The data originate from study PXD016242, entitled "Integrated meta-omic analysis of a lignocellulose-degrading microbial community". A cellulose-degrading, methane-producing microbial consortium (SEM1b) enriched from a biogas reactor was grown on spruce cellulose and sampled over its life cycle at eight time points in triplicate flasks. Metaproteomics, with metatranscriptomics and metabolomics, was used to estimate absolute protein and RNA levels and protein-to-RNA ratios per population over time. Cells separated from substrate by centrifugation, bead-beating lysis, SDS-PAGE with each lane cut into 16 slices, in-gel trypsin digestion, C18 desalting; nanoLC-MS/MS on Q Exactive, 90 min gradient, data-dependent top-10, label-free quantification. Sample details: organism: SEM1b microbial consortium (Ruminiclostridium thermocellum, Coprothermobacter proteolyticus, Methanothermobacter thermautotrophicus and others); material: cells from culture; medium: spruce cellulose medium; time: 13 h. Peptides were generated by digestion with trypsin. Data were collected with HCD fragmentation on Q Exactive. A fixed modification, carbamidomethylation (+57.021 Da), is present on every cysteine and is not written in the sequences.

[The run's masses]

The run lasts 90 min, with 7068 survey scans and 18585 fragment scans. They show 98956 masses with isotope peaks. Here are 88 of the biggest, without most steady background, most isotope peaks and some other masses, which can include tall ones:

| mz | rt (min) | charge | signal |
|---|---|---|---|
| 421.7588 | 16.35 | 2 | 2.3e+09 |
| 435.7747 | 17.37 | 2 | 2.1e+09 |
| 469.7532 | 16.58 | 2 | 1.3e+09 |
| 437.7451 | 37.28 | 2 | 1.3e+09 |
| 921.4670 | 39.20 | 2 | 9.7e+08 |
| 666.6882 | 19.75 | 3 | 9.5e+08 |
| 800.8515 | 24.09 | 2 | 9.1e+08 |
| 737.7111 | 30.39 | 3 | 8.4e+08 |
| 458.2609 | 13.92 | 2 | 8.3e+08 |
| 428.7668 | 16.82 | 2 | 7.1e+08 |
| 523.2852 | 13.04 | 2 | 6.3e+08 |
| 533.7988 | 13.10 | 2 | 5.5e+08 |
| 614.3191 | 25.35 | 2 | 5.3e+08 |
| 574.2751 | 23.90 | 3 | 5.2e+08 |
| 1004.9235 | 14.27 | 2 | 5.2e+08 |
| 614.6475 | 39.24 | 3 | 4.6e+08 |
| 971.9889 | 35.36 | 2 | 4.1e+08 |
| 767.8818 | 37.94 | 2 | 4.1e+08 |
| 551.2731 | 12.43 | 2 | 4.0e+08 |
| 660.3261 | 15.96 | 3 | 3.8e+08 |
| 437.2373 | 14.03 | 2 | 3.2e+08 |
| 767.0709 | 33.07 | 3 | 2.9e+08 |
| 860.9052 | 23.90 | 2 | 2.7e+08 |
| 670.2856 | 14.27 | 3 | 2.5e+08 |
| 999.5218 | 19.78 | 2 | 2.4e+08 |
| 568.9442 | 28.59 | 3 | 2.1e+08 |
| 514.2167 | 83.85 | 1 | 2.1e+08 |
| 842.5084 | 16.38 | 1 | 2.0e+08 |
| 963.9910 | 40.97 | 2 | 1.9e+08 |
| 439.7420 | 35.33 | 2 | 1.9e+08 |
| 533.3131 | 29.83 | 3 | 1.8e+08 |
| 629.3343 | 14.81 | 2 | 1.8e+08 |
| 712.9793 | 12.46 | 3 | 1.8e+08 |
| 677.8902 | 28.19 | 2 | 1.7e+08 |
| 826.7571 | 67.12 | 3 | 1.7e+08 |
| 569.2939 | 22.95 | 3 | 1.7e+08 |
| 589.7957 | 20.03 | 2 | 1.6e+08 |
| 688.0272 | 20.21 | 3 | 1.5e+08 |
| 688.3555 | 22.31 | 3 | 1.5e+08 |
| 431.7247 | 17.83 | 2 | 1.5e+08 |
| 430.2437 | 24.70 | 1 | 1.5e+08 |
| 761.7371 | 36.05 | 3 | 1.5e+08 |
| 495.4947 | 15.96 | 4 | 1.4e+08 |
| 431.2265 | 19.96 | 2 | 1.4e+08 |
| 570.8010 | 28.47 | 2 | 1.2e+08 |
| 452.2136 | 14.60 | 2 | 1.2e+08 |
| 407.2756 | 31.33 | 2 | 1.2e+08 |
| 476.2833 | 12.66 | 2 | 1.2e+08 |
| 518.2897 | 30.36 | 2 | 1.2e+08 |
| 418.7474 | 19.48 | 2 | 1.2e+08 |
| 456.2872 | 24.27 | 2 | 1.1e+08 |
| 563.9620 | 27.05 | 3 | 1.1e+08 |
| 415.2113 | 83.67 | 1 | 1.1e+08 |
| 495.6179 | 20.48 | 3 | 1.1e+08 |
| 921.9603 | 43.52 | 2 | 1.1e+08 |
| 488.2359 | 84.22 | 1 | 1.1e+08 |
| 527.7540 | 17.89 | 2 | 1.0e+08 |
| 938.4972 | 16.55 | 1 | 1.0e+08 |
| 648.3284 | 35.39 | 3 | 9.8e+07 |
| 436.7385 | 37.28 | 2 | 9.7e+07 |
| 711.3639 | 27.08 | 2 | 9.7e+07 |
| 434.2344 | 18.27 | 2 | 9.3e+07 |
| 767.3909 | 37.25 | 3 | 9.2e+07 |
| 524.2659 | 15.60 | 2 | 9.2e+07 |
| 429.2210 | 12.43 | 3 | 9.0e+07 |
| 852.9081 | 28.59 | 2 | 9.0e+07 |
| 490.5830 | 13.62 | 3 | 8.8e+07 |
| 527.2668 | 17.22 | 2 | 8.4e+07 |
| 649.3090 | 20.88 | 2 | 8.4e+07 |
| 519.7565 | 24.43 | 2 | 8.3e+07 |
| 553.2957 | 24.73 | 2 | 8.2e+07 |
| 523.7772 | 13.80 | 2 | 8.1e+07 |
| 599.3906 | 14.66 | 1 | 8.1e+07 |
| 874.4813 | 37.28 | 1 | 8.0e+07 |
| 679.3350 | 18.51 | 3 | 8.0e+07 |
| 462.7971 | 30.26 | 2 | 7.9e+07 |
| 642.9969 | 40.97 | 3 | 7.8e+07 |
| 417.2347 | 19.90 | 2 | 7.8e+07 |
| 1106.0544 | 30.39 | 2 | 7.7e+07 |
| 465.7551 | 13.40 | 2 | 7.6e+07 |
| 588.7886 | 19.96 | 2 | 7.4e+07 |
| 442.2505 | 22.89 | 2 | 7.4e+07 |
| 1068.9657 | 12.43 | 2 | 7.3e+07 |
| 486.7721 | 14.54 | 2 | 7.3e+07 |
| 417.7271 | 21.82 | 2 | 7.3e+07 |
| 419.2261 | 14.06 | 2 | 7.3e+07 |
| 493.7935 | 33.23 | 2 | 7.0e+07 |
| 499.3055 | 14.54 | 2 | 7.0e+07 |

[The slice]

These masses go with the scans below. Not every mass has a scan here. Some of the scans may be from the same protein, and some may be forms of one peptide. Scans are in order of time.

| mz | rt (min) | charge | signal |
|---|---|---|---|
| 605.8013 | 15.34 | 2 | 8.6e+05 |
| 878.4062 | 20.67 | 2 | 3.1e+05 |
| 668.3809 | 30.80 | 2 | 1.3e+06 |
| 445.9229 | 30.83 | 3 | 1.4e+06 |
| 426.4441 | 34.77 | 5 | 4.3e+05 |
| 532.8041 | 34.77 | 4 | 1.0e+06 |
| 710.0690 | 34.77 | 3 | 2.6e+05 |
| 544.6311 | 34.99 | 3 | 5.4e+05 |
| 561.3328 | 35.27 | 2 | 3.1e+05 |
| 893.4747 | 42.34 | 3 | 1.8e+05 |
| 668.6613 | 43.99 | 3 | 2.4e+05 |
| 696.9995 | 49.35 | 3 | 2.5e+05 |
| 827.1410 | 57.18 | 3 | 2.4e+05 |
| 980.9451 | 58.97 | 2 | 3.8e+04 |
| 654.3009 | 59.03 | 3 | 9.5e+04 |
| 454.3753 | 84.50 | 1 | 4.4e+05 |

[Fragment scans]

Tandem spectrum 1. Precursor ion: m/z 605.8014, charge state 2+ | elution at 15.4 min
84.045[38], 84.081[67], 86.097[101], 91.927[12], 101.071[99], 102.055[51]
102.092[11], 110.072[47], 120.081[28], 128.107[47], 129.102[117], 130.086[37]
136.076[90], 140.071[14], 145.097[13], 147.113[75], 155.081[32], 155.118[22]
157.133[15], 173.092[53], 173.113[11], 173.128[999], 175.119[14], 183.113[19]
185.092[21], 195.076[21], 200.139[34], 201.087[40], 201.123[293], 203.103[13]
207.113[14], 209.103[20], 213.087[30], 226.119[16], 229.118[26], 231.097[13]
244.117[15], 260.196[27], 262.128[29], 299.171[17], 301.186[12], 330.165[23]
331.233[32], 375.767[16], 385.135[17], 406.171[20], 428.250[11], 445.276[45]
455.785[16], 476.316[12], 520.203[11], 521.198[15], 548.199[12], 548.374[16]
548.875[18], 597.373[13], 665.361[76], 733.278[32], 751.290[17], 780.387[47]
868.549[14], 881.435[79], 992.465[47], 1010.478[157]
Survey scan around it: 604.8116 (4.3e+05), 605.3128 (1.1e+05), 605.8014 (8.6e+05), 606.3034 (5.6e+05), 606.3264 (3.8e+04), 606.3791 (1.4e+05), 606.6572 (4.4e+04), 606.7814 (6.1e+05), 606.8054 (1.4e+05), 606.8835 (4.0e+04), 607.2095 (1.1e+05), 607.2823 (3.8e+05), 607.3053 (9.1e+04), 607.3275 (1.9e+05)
Candidate sequences: {"TVETDGYNALK": "99%"}
Explained peaks:
84.045[38] <E-H2O immonium>, 84.081[67] <K-NH3 immonium>, 86.097[101] <L/I immonium>, 91.927[12] <?>, 101.071[99] <?>, 102.055[51] <E immonium>
102.092[11] <?>, 110.072[47] <?>, 120.081[28] <?>, 128.107[47] <?>, 129.102[117] <y1-H2O>, 130.086[37] <y1-NH3>
136.076[90] <Y immonium>, 140.071[14] <?>, 145.097[13] <?>, 147.113[75] <y1>, 155.081[32] <?>, 155.118[22] <?>
157.133[15] <?>, 173.092[53] <?>, 173.113[11] <?>, 173.128[999] <a2>, 175.119[14] <?>, 183.113[19] <b2-H2O>
185.092[21] <?>, 195.076[21] <?>, 200.139[34] <?>, 201.087[40] <?>, 201.123[293] <b2>, 203.103[13] <internal-ET-CO>
207.113[14] <?>, 209.103[20] <?>, 213.087[30] <internal-ET-H2O>, 226.119[16] <?>, 229.118[26] <internal-VE>, 231.097[13] <internal-ET>
244.117[15] <?>, 260.196[27] <y2>, 262.128[29] <?>, 299.171[17] <internal-NAL>, 301.186[12] <?>, 330.165[23] <b3>
331.233[32] <y3>, 375.767[16] <?>, 385.135[17] <?>, 406.171[20] <internal-GYNA>, 428.250[11] <y4-NH3>, 445.276[45] <y4>
455.785[16] <?>, 476.316[12] <?>, 520.203[11] <?>, 521.198[15] <?>, 548.199[12] <?>, 548.374[16] <?>
548.875[18] <?>, 597.373[13] <?>, 665.361[76] <y6>, 733.278[32] <?>, 751.290[17] <?>, 780.387[47] <y7>
868.549[14] <?>, 881.435[79] <y8>, 992.465[47] <y9-H2O>, 1010.478[157] <y9>

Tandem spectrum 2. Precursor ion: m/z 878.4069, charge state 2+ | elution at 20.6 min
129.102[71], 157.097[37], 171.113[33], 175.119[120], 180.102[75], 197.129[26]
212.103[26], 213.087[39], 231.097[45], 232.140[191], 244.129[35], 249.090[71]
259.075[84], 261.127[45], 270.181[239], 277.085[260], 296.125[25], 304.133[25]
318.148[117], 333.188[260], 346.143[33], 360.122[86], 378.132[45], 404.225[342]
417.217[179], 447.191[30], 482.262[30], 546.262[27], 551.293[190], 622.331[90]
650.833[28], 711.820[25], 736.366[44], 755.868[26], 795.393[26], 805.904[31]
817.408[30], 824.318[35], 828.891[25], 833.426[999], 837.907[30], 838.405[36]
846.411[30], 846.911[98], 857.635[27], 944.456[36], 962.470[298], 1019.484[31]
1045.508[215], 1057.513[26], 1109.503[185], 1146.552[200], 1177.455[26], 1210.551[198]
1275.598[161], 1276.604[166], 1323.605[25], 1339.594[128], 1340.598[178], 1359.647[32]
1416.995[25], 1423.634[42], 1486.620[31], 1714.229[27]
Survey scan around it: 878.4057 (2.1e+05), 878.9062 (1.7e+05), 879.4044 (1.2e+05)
Candidate sequences: {"VGIM(ox)ETM(ox)EPNAFATGR": "99%"}
Explained peaks:
129.102[71] <a2>, 157.097[37] <b2>, 171.113[33] <internal-GI>, 175.119[120] <y1>, 180.102[75] <?>, 197.129[26] <?>
212.103[26] <internal-PN>, 213.087[39] <internal-ET-H2O>, 231.097[45] <internal-ET>, 232.140[191] <y2>, 244.129[35] <?>, 249.090[71] <internal-TM(ox)>
259.075[84] <internal-M(ox)E-H2O>, 261.127[45] <internal-IM(ox)>, 270.181[239] <b3>, 277.085[260] <internal-M(ox)E>, 296.125[25] <?>, 304.133[25] <?>
318.148[117] <internal-GIM(ox)>, 333.188[260] <y3>, 346.143[33] <?>, 360.122[86] <internal-M(ox)ET-H2O>, 378.132[45] <internal-M(ox)ET>, 404.225[342] <y4>
417.217[179] <b4>, 447.191[30] <internal-GIM(ox)E>, 482.262[30] <b5-CH4SO>, 546.262[27] <b5>, 551.293[190] <y5>, 622.331[90] <y6>
650.833[28] <?>, 711.820[25] <?>, 736.366[44] <y7>, 755.868[26] <?>, 795.393[26] <?>, 805.904[31] <?>
817.408[30] <?>, 824.318[35] <?>, 828.891[25] <?>, 833.426[999] <y8>, 837.907[30] <?>, 838.405[36] <?>
846.411[30] <precursor-CH4SO++>, 846.911[98] <?>, 857.635[27] <?>, 944.456[36] <y9-H2O>, 962.470[298] <y9>, 1019.484[31] <?>
1045.508[215] <y10-CH4SO>, 1057.513[26] <?>, 1109.503[185] <y10>, 1146.552[200] <y11-CH4SO>, 1177.455[26] <?>, 1210.551[198] <y11>
1275.598[161] <y12-CH4SO>, 1276.604[166] <y12-CH4SO isotope>, 1323.605[25] <?>, 1339.594[128] <y12>, 1340.598[178] <y12 isotope>, 1359.647[32] <?>
1416.995[25] <?>, 1423.634[42] <b13>, 1486.620[31] <y13>, 1714.229[27] <?>

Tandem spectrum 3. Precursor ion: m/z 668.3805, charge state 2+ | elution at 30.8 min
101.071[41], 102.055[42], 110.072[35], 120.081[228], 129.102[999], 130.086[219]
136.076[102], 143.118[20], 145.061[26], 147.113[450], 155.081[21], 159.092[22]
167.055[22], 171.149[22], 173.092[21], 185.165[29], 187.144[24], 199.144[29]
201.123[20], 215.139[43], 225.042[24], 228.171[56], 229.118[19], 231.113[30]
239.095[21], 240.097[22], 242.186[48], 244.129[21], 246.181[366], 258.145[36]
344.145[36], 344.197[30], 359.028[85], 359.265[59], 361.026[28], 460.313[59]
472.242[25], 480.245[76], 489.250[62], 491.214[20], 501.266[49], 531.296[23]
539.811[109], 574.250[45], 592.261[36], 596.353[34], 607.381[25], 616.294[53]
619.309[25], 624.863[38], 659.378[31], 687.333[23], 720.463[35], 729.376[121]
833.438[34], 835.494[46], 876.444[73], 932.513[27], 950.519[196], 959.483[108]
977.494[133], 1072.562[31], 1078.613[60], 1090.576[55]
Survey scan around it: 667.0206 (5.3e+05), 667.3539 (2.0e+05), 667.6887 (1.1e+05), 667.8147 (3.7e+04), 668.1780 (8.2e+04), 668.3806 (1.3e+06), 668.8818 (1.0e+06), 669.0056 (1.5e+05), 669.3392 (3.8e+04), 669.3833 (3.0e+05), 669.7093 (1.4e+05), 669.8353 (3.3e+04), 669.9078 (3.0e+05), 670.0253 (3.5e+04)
Candidate sequences: {"SGLKDDLFTIVK": "99%"}
Explained peaks:
101.071[41] <?>, 102.055[42] <?>, 110.072[35] <?>, 120.081[228] <F immonium>, 129.102[999] <y1-H2O>, 130.086[219] <y1-NH3>
136.076[102] <?>, 143.118[20] <?>, 145.061[26] <b2>, 147.113[450] <y1>, 155.081[21] <?>, 159.092[22] <?>
167.055[22] <?>, 171.149[22] <?>, 173.092[21] <?>, 185.165[29] <?>, 187.144[24] <internal-TI-CO>, 199.144[29] <?>
201.123[20] <internal-DL-CO>, 215.139[43] <internal-TI>, 225.042[24] <?>, 228.171[56] <y2-H2O>, 229.118[19] <internal-DL>, 231.113[30] <?>
239.095[21] <?>, 240.097[22] <?>, 242.186[48] <internal-LK>, 244.129[21] <internal-KD>, 246.181[366] <y2>, 258.145[36] <b3>
344.145[36] <internal-DDL>, 344.197[30] <?>, 359.028[85] <?>, 359.265[59] <y3>, 361.026[28] <?>, 460.313[59] <y4>
472.242[25] <internal-LKDD>, 480.245[76] <b9-H2O++>, 489.250[62] <b9++>, 491.214[20] <internal-DDLF>, 501.266[49] <b5>, 531.296[23] <y9-NH3++>
539.811[109] <y9++>, 574.250[45] <?>, 592.261[36] <?>, 596.353[34] <y10++>, 607.381[25] <y5>, 616.294[53] <b6>
619.309[25] <?>, 624.863[38] <y11++>, 659.378[31] <precursor-H2O++>, 687.333[23] <?>, 720.463[35] <y6>, 729.376[121] <b7>
833.438[34] <?>, 835.494[46] <y7>, 876.444[73] <b8>, 932.513[27] <y8-H2O>, 950.519[196] <y8>, 959.483[108] <b9-H2O>
977.494[133] <b9>, 1072.562[31] <b10-H2O>, 1078.613[60] <y9>, 1090.576[55] <b10>

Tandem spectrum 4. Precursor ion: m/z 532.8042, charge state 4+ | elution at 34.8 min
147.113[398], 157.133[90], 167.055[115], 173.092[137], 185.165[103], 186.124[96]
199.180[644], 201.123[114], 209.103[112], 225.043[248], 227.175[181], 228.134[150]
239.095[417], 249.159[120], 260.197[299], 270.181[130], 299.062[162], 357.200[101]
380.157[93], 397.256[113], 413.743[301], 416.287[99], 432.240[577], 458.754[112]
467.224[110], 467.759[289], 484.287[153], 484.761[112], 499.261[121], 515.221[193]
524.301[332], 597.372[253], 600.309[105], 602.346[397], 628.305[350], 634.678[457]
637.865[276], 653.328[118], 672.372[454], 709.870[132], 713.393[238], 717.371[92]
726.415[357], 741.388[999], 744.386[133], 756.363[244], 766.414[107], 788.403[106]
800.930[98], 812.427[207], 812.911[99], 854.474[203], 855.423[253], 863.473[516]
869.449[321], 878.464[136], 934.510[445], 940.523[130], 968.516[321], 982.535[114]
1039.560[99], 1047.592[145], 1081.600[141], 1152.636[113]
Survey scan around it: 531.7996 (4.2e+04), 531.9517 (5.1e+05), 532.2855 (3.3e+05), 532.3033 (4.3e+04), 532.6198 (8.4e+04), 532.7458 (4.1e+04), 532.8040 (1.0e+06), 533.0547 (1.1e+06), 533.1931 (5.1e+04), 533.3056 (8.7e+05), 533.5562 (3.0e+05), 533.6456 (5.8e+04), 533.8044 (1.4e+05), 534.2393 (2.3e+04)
Candidate sequences: {"ILNRDELAGVIAHELSHIK": "99%"}
Explained peaks:
147.113[398] <y1>, 157.133[90] <?>, 167.055[115] <?>, 173.092[137] <?>, 185.165[103] <?>, 186.124[96] <?>
199.180[644] <a2>, 201.123[114] <internal-LS>, 209.103[112] <internal-AH>, 225.043[248] <?>, 227.175[181] <b2>, 228.134[150] <internal-LN>
239.095[417] <?>, 249.159[120] <?>, 260.197[299] <y2>, 270.181[130] <internal-GVI>, 299.062[162] <?>, 357.200[101] <?>
380.157[93] <?>, 397.256[113] <y3>, 413.743[301] <?>, 416.287[99] <?>, 432.240[577] <y7++>, 458.754[112] <y8-H2O++>
467.224[110] <internal-HELS>, 467.759[289] <y8++>, 484.287[153] <y4>, 484.761[112] <?>, 499.261[121] <internal-LNRD>, 515.221[193] <internal-NRDE>
524.301[332] <y9++>, 597.372[253] <y5>, 600.309[105] <?>, 602.346[397] <y11++>, 628.305[350] <?>, 634.678[457] <y17+++>
637.865[276] <y12++>, 653.328[118] <?>, 672.372[454] <y18+++>, 709.870[132] <?>, 713.393[238] <a6>, 717.371[92] <?>
726.415[357] <y6>, 741.388[999] <b6>, 744.386[133] <?>, 756.363[244] <?>, 766.414[107] <b14++>, 788.403[106] <?>
800.930[98] <?>, 812.427[207] <?>, 812.911[99] <?>, 854.474[203] <b7>, 855.423[253] <?>, 863.473[516] <y7>
869.449[321] <?>, 878.464[136] <?>, 934.510[445] <y8>, 940.523[130] <?>, 968.516[321] <?>, 982.535[114] <b9>
1039.560[99] <?>, 1047.592[145] <y9>, 1081.600[141] <b10>, 1152.636[113] <?>

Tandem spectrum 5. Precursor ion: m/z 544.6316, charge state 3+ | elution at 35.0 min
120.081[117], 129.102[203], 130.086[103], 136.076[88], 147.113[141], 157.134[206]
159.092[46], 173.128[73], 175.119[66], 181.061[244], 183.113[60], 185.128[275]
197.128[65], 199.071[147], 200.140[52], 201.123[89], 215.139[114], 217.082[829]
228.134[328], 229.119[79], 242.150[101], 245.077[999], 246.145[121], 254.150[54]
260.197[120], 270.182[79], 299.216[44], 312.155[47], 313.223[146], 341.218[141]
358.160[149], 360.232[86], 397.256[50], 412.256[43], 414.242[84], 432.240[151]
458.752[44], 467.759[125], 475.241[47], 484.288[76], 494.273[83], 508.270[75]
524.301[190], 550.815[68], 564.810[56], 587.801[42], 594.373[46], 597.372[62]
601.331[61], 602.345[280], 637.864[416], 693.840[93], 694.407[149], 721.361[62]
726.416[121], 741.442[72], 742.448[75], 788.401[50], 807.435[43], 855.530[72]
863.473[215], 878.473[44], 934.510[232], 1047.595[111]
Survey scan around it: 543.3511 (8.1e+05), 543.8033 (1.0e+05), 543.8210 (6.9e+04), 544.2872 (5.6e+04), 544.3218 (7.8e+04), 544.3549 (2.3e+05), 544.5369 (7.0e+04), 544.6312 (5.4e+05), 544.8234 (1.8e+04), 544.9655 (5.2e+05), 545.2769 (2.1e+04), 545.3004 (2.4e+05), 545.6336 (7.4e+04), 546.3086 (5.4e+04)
Against scan 4, this peptide measures about 496.31 Da lighter. Shared peaks include scan 4's y7, y7++, y8, y8++, y9, y9++, y11++ and y12++. Shifted by that mass: scan 4's b6 to 245.077 (b2 here), b7 to 358.160 (b3 here).
Candidate sequences: {"DELAGVIAHELSHIK": "99%"}
Explained peaks:
120.081[117] <?>, 129.102[203] <y1-H2O>, 130.086[103] <y1-NH3>, 136.076[88] <?>, 147.113[141] <y1>, 157.134[206] <internal-LA-CO>
159.092[46] <?>, 173.128[73] <internal-LS-CO>, 175.119[66] <?>, 181.061[244] <?>, 183.113[60] <internal-LS-H2O>, 185.128[275] <internal-LA>
197.128[65] <?>, 199.071[147] <?>, 200.140[52] <?>, 201.123[89] <internal-LS>, 215.139[114] <?>, 217.082[829] <a2>
228.134[328] <internal-AGV>, 229.119[79] <?>, 242.150[101] <internal-LAG>, 245.077[999] <b2>, 246.145[121] <?>, 254.150[54] <?>
260.197[120] <y2>, 270.182[79] <internal-GVI>, 299.216[44] <?>, 312.155[47] <?>, 313.223[146] <?>, 341.218[141] <internal-LAGV>
358.160[149] <b3>, 360.232[86] <?>, 397.256[50] <y3>, 412.256[43] <?>, 414.242[84] <?>, 432.240[151] <y7++>
458.752[44] <y8-H2O++>, 467.759[125] <y8++>, 475.241[47] <?>, 484.288[76] <y4>, 494.273[83] <?>, 508.270[75] <?>
524.301[190] <y9++>, 550.815[68] <?>, 564.810[56] <?>, 587.801[42] <?>, 594.373[46] <?>, 597.372[62] <y5>
601.331[61] <?>, 602.345[280] <y11++>, 637.864[416] <y12++>, 693.840[93] <?>, 694.407[149] <y13++>, 721.361[62] <?>
726.416[121] <y6>, 741.442[72] <?>, 742.448[75] <?>, 788.401[50] <?>, 807.435[43] <?>, 855.530[72] <?>
863.473[215] <y7>, 878.473[44] <?>, 934.510[232] <y8>, 1047.595[111] <y9>

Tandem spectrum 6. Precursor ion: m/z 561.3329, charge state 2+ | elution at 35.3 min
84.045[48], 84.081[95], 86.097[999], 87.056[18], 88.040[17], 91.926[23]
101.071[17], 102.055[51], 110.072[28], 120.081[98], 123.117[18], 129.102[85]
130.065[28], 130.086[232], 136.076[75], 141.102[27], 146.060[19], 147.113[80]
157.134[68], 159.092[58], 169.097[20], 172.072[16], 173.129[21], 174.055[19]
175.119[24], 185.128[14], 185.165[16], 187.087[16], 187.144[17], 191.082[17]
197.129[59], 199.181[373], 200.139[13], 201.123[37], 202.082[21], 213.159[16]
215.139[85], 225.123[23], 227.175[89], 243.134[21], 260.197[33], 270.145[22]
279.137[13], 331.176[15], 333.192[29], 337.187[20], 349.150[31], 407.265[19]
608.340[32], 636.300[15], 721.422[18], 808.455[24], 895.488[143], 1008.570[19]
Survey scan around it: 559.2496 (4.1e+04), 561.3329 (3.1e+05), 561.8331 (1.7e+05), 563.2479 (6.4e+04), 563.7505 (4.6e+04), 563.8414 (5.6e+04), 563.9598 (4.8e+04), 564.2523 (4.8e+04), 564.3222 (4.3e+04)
Candidate sequences: {"LISSISNFLK": "99%"}
Explained peaks:
84.045[48] <?>, 84.081[95] <K-NH3 immonium>, 86.097[999] <L/I immonium>, 87.056[18] <N immonium>, 88.040[17] <?>, 91.926[23] <?>
101.071[17] <?>, 102.055[51] <?>, 110.072[28] <?>, 120.081[98] <F immonium>, 123.117[18] <?>, 129.102[85] <y1-H2O>
130.065[28] <?>, 130.086[232] <y1-NH3>, 136.076[75] <?>, 141.102[27] <?>, 146.060[19] <?>, 147.113[80] <y1>
157.134[68] <?>, 159.092[58] <?>, 169.097[20] <?>, 172.072[16] <?>, 173.129[21] <internal-IS-CO>, 174.055[19] <?>
175.119[24] <?>, 185.128[14] <?>, 185.165[16] <?>, 187.087[16] <?>, 187.144[17] <?>, 191.082[17] <?>
197.129[59] <?>, 199.181[373] <a2>, 200.139[13] <?>, 201.123[37] <internal-IS>, 202.082[21] <internal-SN>, 213.159[16] <?>
215.139[85] <?>, 225.123[23] <?>, 227.175[89] <b2>, 243.134[21] <?>, 260.197[33] <y2>, 270.145[22] <?>
279.137[13] <?>, 331.176[15] <?>, 333.192[29] <?>, 337.187[20] <?>, 349.150[31] <internal-SNF>, 407.265[19] <y3>
608.340[32] <y5>, 636.300[15] <?>, 721.422[18] <y6>, 808.455[24] <y7>, 895.488[143] <y8>, 1008.570[19] <y9>

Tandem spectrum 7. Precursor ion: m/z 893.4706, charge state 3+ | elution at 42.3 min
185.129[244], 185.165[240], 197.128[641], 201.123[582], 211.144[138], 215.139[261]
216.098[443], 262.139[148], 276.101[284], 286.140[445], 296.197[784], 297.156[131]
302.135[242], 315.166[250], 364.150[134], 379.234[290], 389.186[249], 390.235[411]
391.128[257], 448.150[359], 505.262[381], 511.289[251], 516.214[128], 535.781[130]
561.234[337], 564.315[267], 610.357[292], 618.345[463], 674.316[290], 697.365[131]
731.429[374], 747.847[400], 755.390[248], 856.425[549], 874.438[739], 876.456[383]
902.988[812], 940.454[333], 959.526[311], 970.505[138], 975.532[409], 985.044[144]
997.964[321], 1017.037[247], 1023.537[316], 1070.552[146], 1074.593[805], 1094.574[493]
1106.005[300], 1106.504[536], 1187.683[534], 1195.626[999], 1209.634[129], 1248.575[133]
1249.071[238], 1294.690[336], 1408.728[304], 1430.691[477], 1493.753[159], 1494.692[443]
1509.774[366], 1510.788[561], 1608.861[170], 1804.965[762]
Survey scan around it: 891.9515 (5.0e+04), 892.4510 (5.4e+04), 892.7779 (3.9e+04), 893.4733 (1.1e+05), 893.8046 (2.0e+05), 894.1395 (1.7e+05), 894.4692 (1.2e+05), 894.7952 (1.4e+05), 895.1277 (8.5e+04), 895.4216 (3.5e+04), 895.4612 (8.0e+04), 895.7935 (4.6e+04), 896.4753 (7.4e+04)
Candidate sequences: {"VTLGDM(ox)QIPVVTNVTAEYIIDKDK": "99%"}
Explained peaks:
185.129[244] <?>, 185.165[240] <?>, 197.128[641] <internal-PV>, 201.123[582] <b2>, 211.144[138] <internal-IP>, 215.139[261] <internal-TL>
216.098[443] <internal-TN>, 262.139[148] <y2>, 276.101[284] <internal-M(ox)Q>, 286.140[445] <internal-LGD>, 296.197[784] <b3-H2O>, 297.156[131] <internal-VTN-H2O>
302.135[242] <internal-TAE>, 315.166[250] <internal-VTN>, 364.150[134] <internal-AEY>, 379.234[290] <?>, 389.186[249] <internal-M(ox)QI>, 390.235[411] <y3>
391.128[257] <internal-DM(ox)Q>, 448.150[359] <internal-GDM(ox)Q>, 505.262[381] <y4>, 511.289[251] <internal-PVVTN>, 516.214[128] <?>, 535.781[130] <?>
561.234[337] <?>, 564.315[267] <?>, 610.357[292] <internal-PVVTNV>, 618.345[463] <y5>, 674.316[290] <?>, 697.365[131] <?>
731.429[374] <y6>, 747.847[400] <?>, 755.390[248] <y13++>, 856.425[549] <b8-H2O>, 874.438[739] <b8>, 876.456[383] <?>
902.988[812] <y16++>, 940.454[333] <?>, 959.526[311] <y17++>, 970.505[138] <?>, 975.532[409] <?>, 985.044[144] <?>
997.964[321] <?>, 1017.037[247] <?>, 1023.537[316] <y8>, 1070.552[146] <b10>, 1074.593[805] <?>, 1094.574[493] <y9>
1106.005[300] <?>, 1106.504[536] <?>, 1187.683[534] <?>, 1195.626[999] <y10>, 1209.634[129] <?>, 1248.575[133] <?>
1249.071[238] <?>, 1294.690[336] <y11>, 1408.728[304] <y12>, 1430.691[477] <?>, 1493.753[159] <?>, 1494.692[443] <?>
1509.774[366] <y13>, 1510.788[561] <y13 isotope>, 1608.861[170] <y14>, 1804.965[762] <y16>

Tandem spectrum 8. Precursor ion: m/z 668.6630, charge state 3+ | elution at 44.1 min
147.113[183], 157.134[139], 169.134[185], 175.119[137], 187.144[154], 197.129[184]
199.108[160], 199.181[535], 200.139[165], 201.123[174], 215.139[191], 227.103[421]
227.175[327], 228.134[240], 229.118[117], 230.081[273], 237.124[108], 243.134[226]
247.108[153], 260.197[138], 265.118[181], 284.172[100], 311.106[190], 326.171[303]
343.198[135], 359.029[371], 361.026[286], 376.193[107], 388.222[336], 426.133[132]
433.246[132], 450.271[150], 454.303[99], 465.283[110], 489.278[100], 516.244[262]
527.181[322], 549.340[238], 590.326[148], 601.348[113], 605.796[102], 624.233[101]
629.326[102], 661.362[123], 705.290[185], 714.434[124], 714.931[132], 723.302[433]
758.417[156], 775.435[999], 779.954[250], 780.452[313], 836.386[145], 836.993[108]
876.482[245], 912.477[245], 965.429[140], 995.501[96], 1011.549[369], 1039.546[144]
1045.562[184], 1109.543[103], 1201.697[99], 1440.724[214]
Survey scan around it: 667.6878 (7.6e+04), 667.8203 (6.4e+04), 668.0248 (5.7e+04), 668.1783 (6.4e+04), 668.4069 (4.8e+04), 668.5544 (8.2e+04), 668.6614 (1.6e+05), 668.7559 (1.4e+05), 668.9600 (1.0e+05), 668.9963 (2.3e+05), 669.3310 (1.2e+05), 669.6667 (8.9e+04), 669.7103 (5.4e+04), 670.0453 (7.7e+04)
Candidate sequences: {"YM(ox)DTPVIEYTPEVW(kyn)LK": "90%"}
Explained peaks:
147.113[183] <y1>, 157.134[139] <?>, 169.134[185] <?>, 175.119[137] <?>, 187.144[154] <?>, 197.129[184] <?>
199.108[160] <?>, 199.181[535] <?>, 200.139[165] <?>, 201.123[174] <?>, 215.139[191] <?>, 227.103[421] <?>
227.175[327] <?>, 228.134[240] <?>, 229.118[117] <?>, 230.081[273] <?>, 237.124[108] <?>, 243.134[226] <?>
247.108[153] <b2-CH4SO>, 260.197[138] <y2>, 265.118[181] <?>, 284.172[100] <?>, 311.106[190] <b2>, 326.171[303] <internal-PEV>
343.198[135] <?>, 359.029[371] <?>, 361.026[286] <?>, 376.193[107] <?>, 388.222[336] <y6++>, 426.133[132] <b3>
433.246[132] <y3-NH3>, 450.271[150] <y3>, 454.303[99] <?>, 465.283[110] <?>, 489.278[100] <?>, 516.244[262] <internal-PEVW(kyn)>
527.181[322] <b4>, 549.340[238] <y4>, 590.326[148] <?>, 601.348[113] <?>, 605.796[102] <?>, 624.233[101] <b5>
629.326[102] <internal-PEVW(kyn)L>, 661.362[123] <y5-NH3>, 705.290[185] <b6-H2O>, 714.434[124] <?>, 714.931[132] <?>, 723.302[433] <b6>
758.417[156] <?>, 775.435[999] <y6>, 779.954[250] <?>, 780.452[313] <?>, 836.386[145] <b7>, 836.993[108] <?>
876.482[245] <y7>, 912.477[245] <?>, 965.429[140] <b8>, 995.501[96] <?>, 1011.549[369] <?>, 1039.546[144] <y8>
1045.562[184] <?>, 1109.543[103] <?>, 1201.697[99] <?>, 1440.724[214] <?>

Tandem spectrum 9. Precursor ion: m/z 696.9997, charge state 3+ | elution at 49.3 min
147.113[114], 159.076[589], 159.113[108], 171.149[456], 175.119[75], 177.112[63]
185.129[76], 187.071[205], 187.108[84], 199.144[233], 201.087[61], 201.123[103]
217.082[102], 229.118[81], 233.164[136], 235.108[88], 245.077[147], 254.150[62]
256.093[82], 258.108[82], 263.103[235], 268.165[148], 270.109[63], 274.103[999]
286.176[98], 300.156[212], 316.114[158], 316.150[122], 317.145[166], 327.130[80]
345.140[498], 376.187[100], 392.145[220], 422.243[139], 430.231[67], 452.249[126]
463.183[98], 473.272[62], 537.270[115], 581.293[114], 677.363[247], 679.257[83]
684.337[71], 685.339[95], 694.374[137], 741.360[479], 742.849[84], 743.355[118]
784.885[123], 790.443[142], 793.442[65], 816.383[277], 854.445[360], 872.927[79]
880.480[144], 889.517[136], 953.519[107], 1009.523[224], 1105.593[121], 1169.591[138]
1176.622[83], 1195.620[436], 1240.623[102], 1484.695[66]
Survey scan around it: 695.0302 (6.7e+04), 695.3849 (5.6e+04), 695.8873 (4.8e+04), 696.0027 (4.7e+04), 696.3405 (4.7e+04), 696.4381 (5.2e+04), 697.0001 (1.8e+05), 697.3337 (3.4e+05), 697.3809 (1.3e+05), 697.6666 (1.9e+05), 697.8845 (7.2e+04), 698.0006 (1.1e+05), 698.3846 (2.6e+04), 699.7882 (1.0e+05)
Candidate sequences: {"SADAIFDEASEVLGFDM(ox)KK": "99%"}
Explained peaks:
147.113[114] <y1>, 159.076[589] <b2>, 159.113[108] <?>, 171.149[456] <?>, 175.119[75] <?>, 177.112[63] <?>
185.129[76] <internal-AI>, 187.071[205] <internal-AD>, 187.108[84] <?>, 199.144[233] <?>, 201.087[61] <internal-EA>, 201.123[103] <internal-EV-CO>
217.082[102] <internal-SE>, 229.118[81] <internal-EV>, 233.164[136] <?>, 235.108[88] <internal-FD-CO>, 245.077[147] <internal-DE>, 254.150[62] <?>
256.093[82] <b3-H2O>, 258.108[82] <internal-ADA>, 263.103[235] <internal-FD>, 268.165[148] <?>, 270.109[63] <?>, 274.103[999] <b3>
286.176[98] <?>, 300.156[212] <internal-DAI>, 316.114[158] <internal-DEA>, 316.150[122] <internal-SEV>, 317.145[166] <a4>, 327.130[80] <b4-H2O>
345.140[498] <b4>, 376.187[100] <internal-IFD>, 392.145[220] <internal-FDE>, 422.243[139] <y3>, 430.231[67] <?>, 452.249[126] <?>
463.183[98] <internal-FDEA>, 473.272[62] <y4-CH4SO>, 537.270[115] <y4>, 581.293[114] <?>, 677.363[247] <y6-CH4SO>, 679.257[83] <?>
684.337[71] <y5>, 685.339[95] <y12++>, 694.374[137] <?>, 741.360[479] <y6>, 742.849[84] <y13++>, 743.355[118] <y13++ isotope>
784.885[123] <?>, 790.443[142] <y7-CH4SO>, 793.442[65] <?>, 816.383[277] <y14++>, 854.445[360] <y7>, 872.927[79] <y15++>
880.480[144] <?>, 889.517[136] <y8-CH4SO>, 953.519[107] <y8>, 1009.523[224] <?>, 1105.593[121] <y10-CH4SO>, 1169.591[138] <y10>
1176.622[83] <y11-CH4SO>, 1195.620[436] <?>, 1240.623[102] <y11>, 1484.695[66] <y13>

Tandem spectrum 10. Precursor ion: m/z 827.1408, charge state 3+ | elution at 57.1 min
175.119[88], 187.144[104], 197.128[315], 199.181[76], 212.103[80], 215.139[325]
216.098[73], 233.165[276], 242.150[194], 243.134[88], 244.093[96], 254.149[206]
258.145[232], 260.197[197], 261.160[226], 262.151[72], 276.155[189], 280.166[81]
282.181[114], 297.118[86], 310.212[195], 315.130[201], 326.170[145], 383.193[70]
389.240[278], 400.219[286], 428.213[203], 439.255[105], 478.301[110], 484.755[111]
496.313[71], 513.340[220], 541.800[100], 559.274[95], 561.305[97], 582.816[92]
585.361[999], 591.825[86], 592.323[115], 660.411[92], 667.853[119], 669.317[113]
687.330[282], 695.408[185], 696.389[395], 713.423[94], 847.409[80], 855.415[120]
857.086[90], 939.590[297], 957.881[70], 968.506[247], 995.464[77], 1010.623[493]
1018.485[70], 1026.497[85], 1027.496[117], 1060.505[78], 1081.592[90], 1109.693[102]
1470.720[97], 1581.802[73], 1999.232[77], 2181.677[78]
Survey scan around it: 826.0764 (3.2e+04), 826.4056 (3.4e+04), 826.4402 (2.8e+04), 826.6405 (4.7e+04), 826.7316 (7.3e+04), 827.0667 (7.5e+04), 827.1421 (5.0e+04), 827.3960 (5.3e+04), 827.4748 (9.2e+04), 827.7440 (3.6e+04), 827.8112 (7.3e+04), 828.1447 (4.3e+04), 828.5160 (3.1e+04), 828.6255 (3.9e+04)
Candidate sequences: {"ITENTQPAILTTSVALLQPVLEK": "99%"}
Explained peaks:
175.119[88] <?>, 187.144[104] <a2>, 197.128[315] <b2-H2O>, 199.181[76] <?>, 212.103[80] <?>, 215.139[325] <b2>
216.098[73] <internal-NT>, 233.165[276] <?>, 242.150[194] <internal-LQ>, 243.134[88] <internal-LE>, 244.093[96] <internal-EN>, 254.149[206] <?>
258.145[232] <y2-H2O>, 260.197[197] <?>, 261.160[226] <?>, 262.151[72] <?>, 276.155[189] <y2>, 280.166[81] <?>
282.181[114] <internal-PAI>, 297.118[86] <?>, 310.212[195] <internal-PVL>, 315.130[201] <?>, 326.170[145] <b3-H2O>, 383.193[70] <?>
389.240[278] <y3>, 400.219[286] <?>, 428.213[203] <?>, 439.255[105] <internal-PVLE>, 478.301[110] <?>, 484.755[111] <?>
496.313[71] <internal-PAILT>, 513.340[220] <?>, 541.800[100] <?>, 559.274[95] <b5>, 561.305[97] <?>, 582.816[92] <?>
585.361[999] <y5>, 591.825[86] <?>, 592.323[115] <?>, 660.411[92] <?>, 667.853[119] <?>, 669.317[113] <b6-H2O>
687.330[282] <b6>, 695.408[185] <y6-H2O>, 696.389[395] <y6-NH3>, 713.423[94] <y6>, 847.409[80] <?>, 855.415[120] <b8>
857.086[90] <?>, 939.590[297] <y8>, 957.881[70] <?>, 968.506[247] <b9>, 995.464[77] <?>, 1010.623[493] <y9>
1018.485[70] <?>, 1026.497[85] <?>, 1027.496[117] <?>, 1060.505[78] <?>, 1081.592[90] <b10>, 1109.693[102] <y10>
1470.720[97] <?>, 1581.802[73] <?>, 1999.232[77] <?>, 2181.677[78] <?>

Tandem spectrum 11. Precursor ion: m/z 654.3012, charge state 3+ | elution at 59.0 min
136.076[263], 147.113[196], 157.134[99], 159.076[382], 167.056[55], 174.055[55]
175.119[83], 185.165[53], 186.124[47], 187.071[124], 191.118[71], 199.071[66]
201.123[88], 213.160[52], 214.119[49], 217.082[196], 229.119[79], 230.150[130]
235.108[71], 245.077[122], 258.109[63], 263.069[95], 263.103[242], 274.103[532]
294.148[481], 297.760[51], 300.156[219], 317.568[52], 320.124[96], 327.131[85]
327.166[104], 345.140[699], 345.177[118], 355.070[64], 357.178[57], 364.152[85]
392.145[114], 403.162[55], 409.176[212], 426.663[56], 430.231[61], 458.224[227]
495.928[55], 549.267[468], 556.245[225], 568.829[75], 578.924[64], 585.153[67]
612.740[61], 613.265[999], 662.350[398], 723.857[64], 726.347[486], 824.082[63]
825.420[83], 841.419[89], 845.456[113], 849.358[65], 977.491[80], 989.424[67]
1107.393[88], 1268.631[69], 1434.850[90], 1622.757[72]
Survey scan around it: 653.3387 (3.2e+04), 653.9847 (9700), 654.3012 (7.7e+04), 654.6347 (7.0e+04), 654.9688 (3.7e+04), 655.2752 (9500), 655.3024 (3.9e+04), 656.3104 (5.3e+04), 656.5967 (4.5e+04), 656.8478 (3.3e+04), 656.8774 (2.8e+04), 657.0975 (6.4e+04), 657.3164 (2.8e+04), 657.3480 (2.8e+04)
Relative to scan 9, this peptide measures about 128.10 Da lighter. Recurring here: scan 9's b2, b3, b4 and y1. Moved by the same mass: scan 9's y3 to 294.148 (y2 here), y4 to 409.176 (y3 here), y5 to 556.245 (y4 here), y6 to 613.265 (y5 here), y7 to 726.347 (y6 here).
Candidate sequences: {"SADAIFDEASEVLGFDM(ox)K": "99%"}
Explained peaks:
136.076[263] <?>, 147.113[196] <y1>, 157.134[99] <?>, 159.076[382] <b2>, 167.056[55] <?>, 174.055[55] <?>
175.119[83] <?>, 185.165[53] <internal-VL-CO>, 186.124[47] <?>, 187.071[124] <internal-AD>, 191.118[71] <?>, 199.071[66] <internal-SE-H2O>
201.123[88] <internal-EV-CO>, 213.160[52] <internal-VL>, 214.119[49] <?>, 217.082[196] <internal-SE>, 229.119[79] <internal-EV>, 230.150[130] <y2-CH4SO>
235.108[71] <internal-FD-CO>, 245.077[122] <internal-DE>, 258.109[63] <internal-ADA>, 263.069[95] <internal-DM(ox)>, 263.103[242] <internal-FD>, 274.103[532] <b3>
294.148[481] <y2>, 297.760[51] <?>, 300.156[219] <internal-DAI>, 317.568[52] <?>, 320.124[96] <internal-GFD>, 327.131[85] <b4-H2O>
327.166[104] <?>, 345.140[699] <b4>, 345.177[118] <y3-CH4SO>, 355.070[64] <?>, 357.178[57] <?>, 364.152[85] <?>
392.145[114] <y3-NH3>, 403.162[55] <?>, 409.176[212] <y3>, 426.663[56] <?>, 430.231[61] <a5>, 458.224[227] <b5>
495.928[55] <?>, 549.267[468] <y5-CH4SO>, 556.245[225] <y4>, 568.829[75] <?>, 578.924[64] <?>, 585.153[67] <?>
612.740[61] <?>, 613.265[999] <y5>, 662.350[398] <y6-CH4SO>, 723.857[64] <?>, 726.347[486] <y6>, 824.082[63] <?>
825.420[83] <y7>, 841.419[89] <?>, 845.456[113] <?>, 849.358[65] <b8>, 977.491[80] <y9-CH4SO>, 989.424[67] <b10-H2O>
1107.393[88] <?>, 1268.631[69] <?>, 1434.850[90] <?>, 1622.757[72] <?>

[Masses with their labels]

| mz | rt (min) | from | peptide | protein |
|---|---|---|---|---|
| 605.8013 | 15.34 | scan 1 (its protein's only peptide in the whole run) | TVETDGYNALK | rplC (rests on one peptide) |
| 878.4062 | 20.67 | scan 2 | VGIM(ox)ETM(ox)EPNAFATGR | htpX |
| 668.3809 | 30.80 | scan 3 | SGLKDDLFTIVK | DUF368 domain-containing protein (A3DID3) |
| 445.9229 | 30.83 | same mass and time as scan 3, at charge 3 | SGLKDDLFTIVK | DUF368 domain-containing protein (A3DID3) |
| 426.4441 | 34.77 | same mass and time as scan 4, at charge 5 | ILNRDELAGVIAHELSHIK | htpX |
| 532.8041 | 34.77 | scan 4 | ILNRDELAGVIAHELSHIK | htpX |
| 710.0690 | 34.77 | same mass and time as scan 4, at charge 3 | ILNRDELAGVIAHELSHIK | htpX |
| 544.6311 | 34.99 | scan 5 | DELAGVIAHELSHIK | htpX |
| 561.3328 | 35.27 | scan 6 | LISSISNFLK | DUF368 domain-containing protein (A3DID3) |
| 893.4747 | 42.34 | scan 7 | VTLGDM(ox)QIPVVTNVTAEYIIDKDK | Malonyl CoA-acyl carrier protein transacylase (A3DDZ0) |
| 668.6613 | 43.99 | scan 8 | YM(ox)DTPVIEYTPEVW(kyn)LK | Uncharacterized protein (B5Y8N3) |
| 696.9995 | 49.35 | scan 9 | SADAIFDEASEVLGFDM(ox)KK | Malonyl CoA-acyl carrier protein transacylase (A3DDZ0) |
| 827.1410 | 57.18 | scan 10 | ITENTQPAILTTSVALLQPVLEK | Malonyl CoA-acyl carrier protein transacylase (A3DDZ0) |
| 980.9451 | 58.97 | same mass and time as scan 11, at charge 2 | SADAIFDEASEVLGFDM(ox)K | Malonyl CoA-acyl carrier protein transacylase (A3DDZ0) |
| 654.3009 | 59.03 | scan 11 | SADAIFDEASEVLGFDM(ox)K | Malonyl CoA-acyl carrier protein transacylase (A3DDZ0) |
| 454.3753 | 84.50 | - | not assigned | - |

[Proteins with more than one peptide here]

- Scans 2, 4 and 5: 3 peptides of Protease HtpX homolog (htpX, B5Y7L8, Coprothermobacter proteolyticus). These scans cover residues 97-112 and 128-146 of its 298 residues.
- Scans 3 and 6: 2 peptides of DUF368 domain-containing protein (Cthe_2510, A3DID3, Acetivibrio thermocellus). These scans cover residues 3-14 and 42-51 of its 285 residues.
- Scans 7, 9, 10 and 11: 4 peptides of Malonyl CoA-acyl carrier protein transacylase (Cthe_0935, A3DDZ0, Acetivibrio thermocellus). These scans cover residues 28-46, 58-80 and 218-241 of its 311 residues.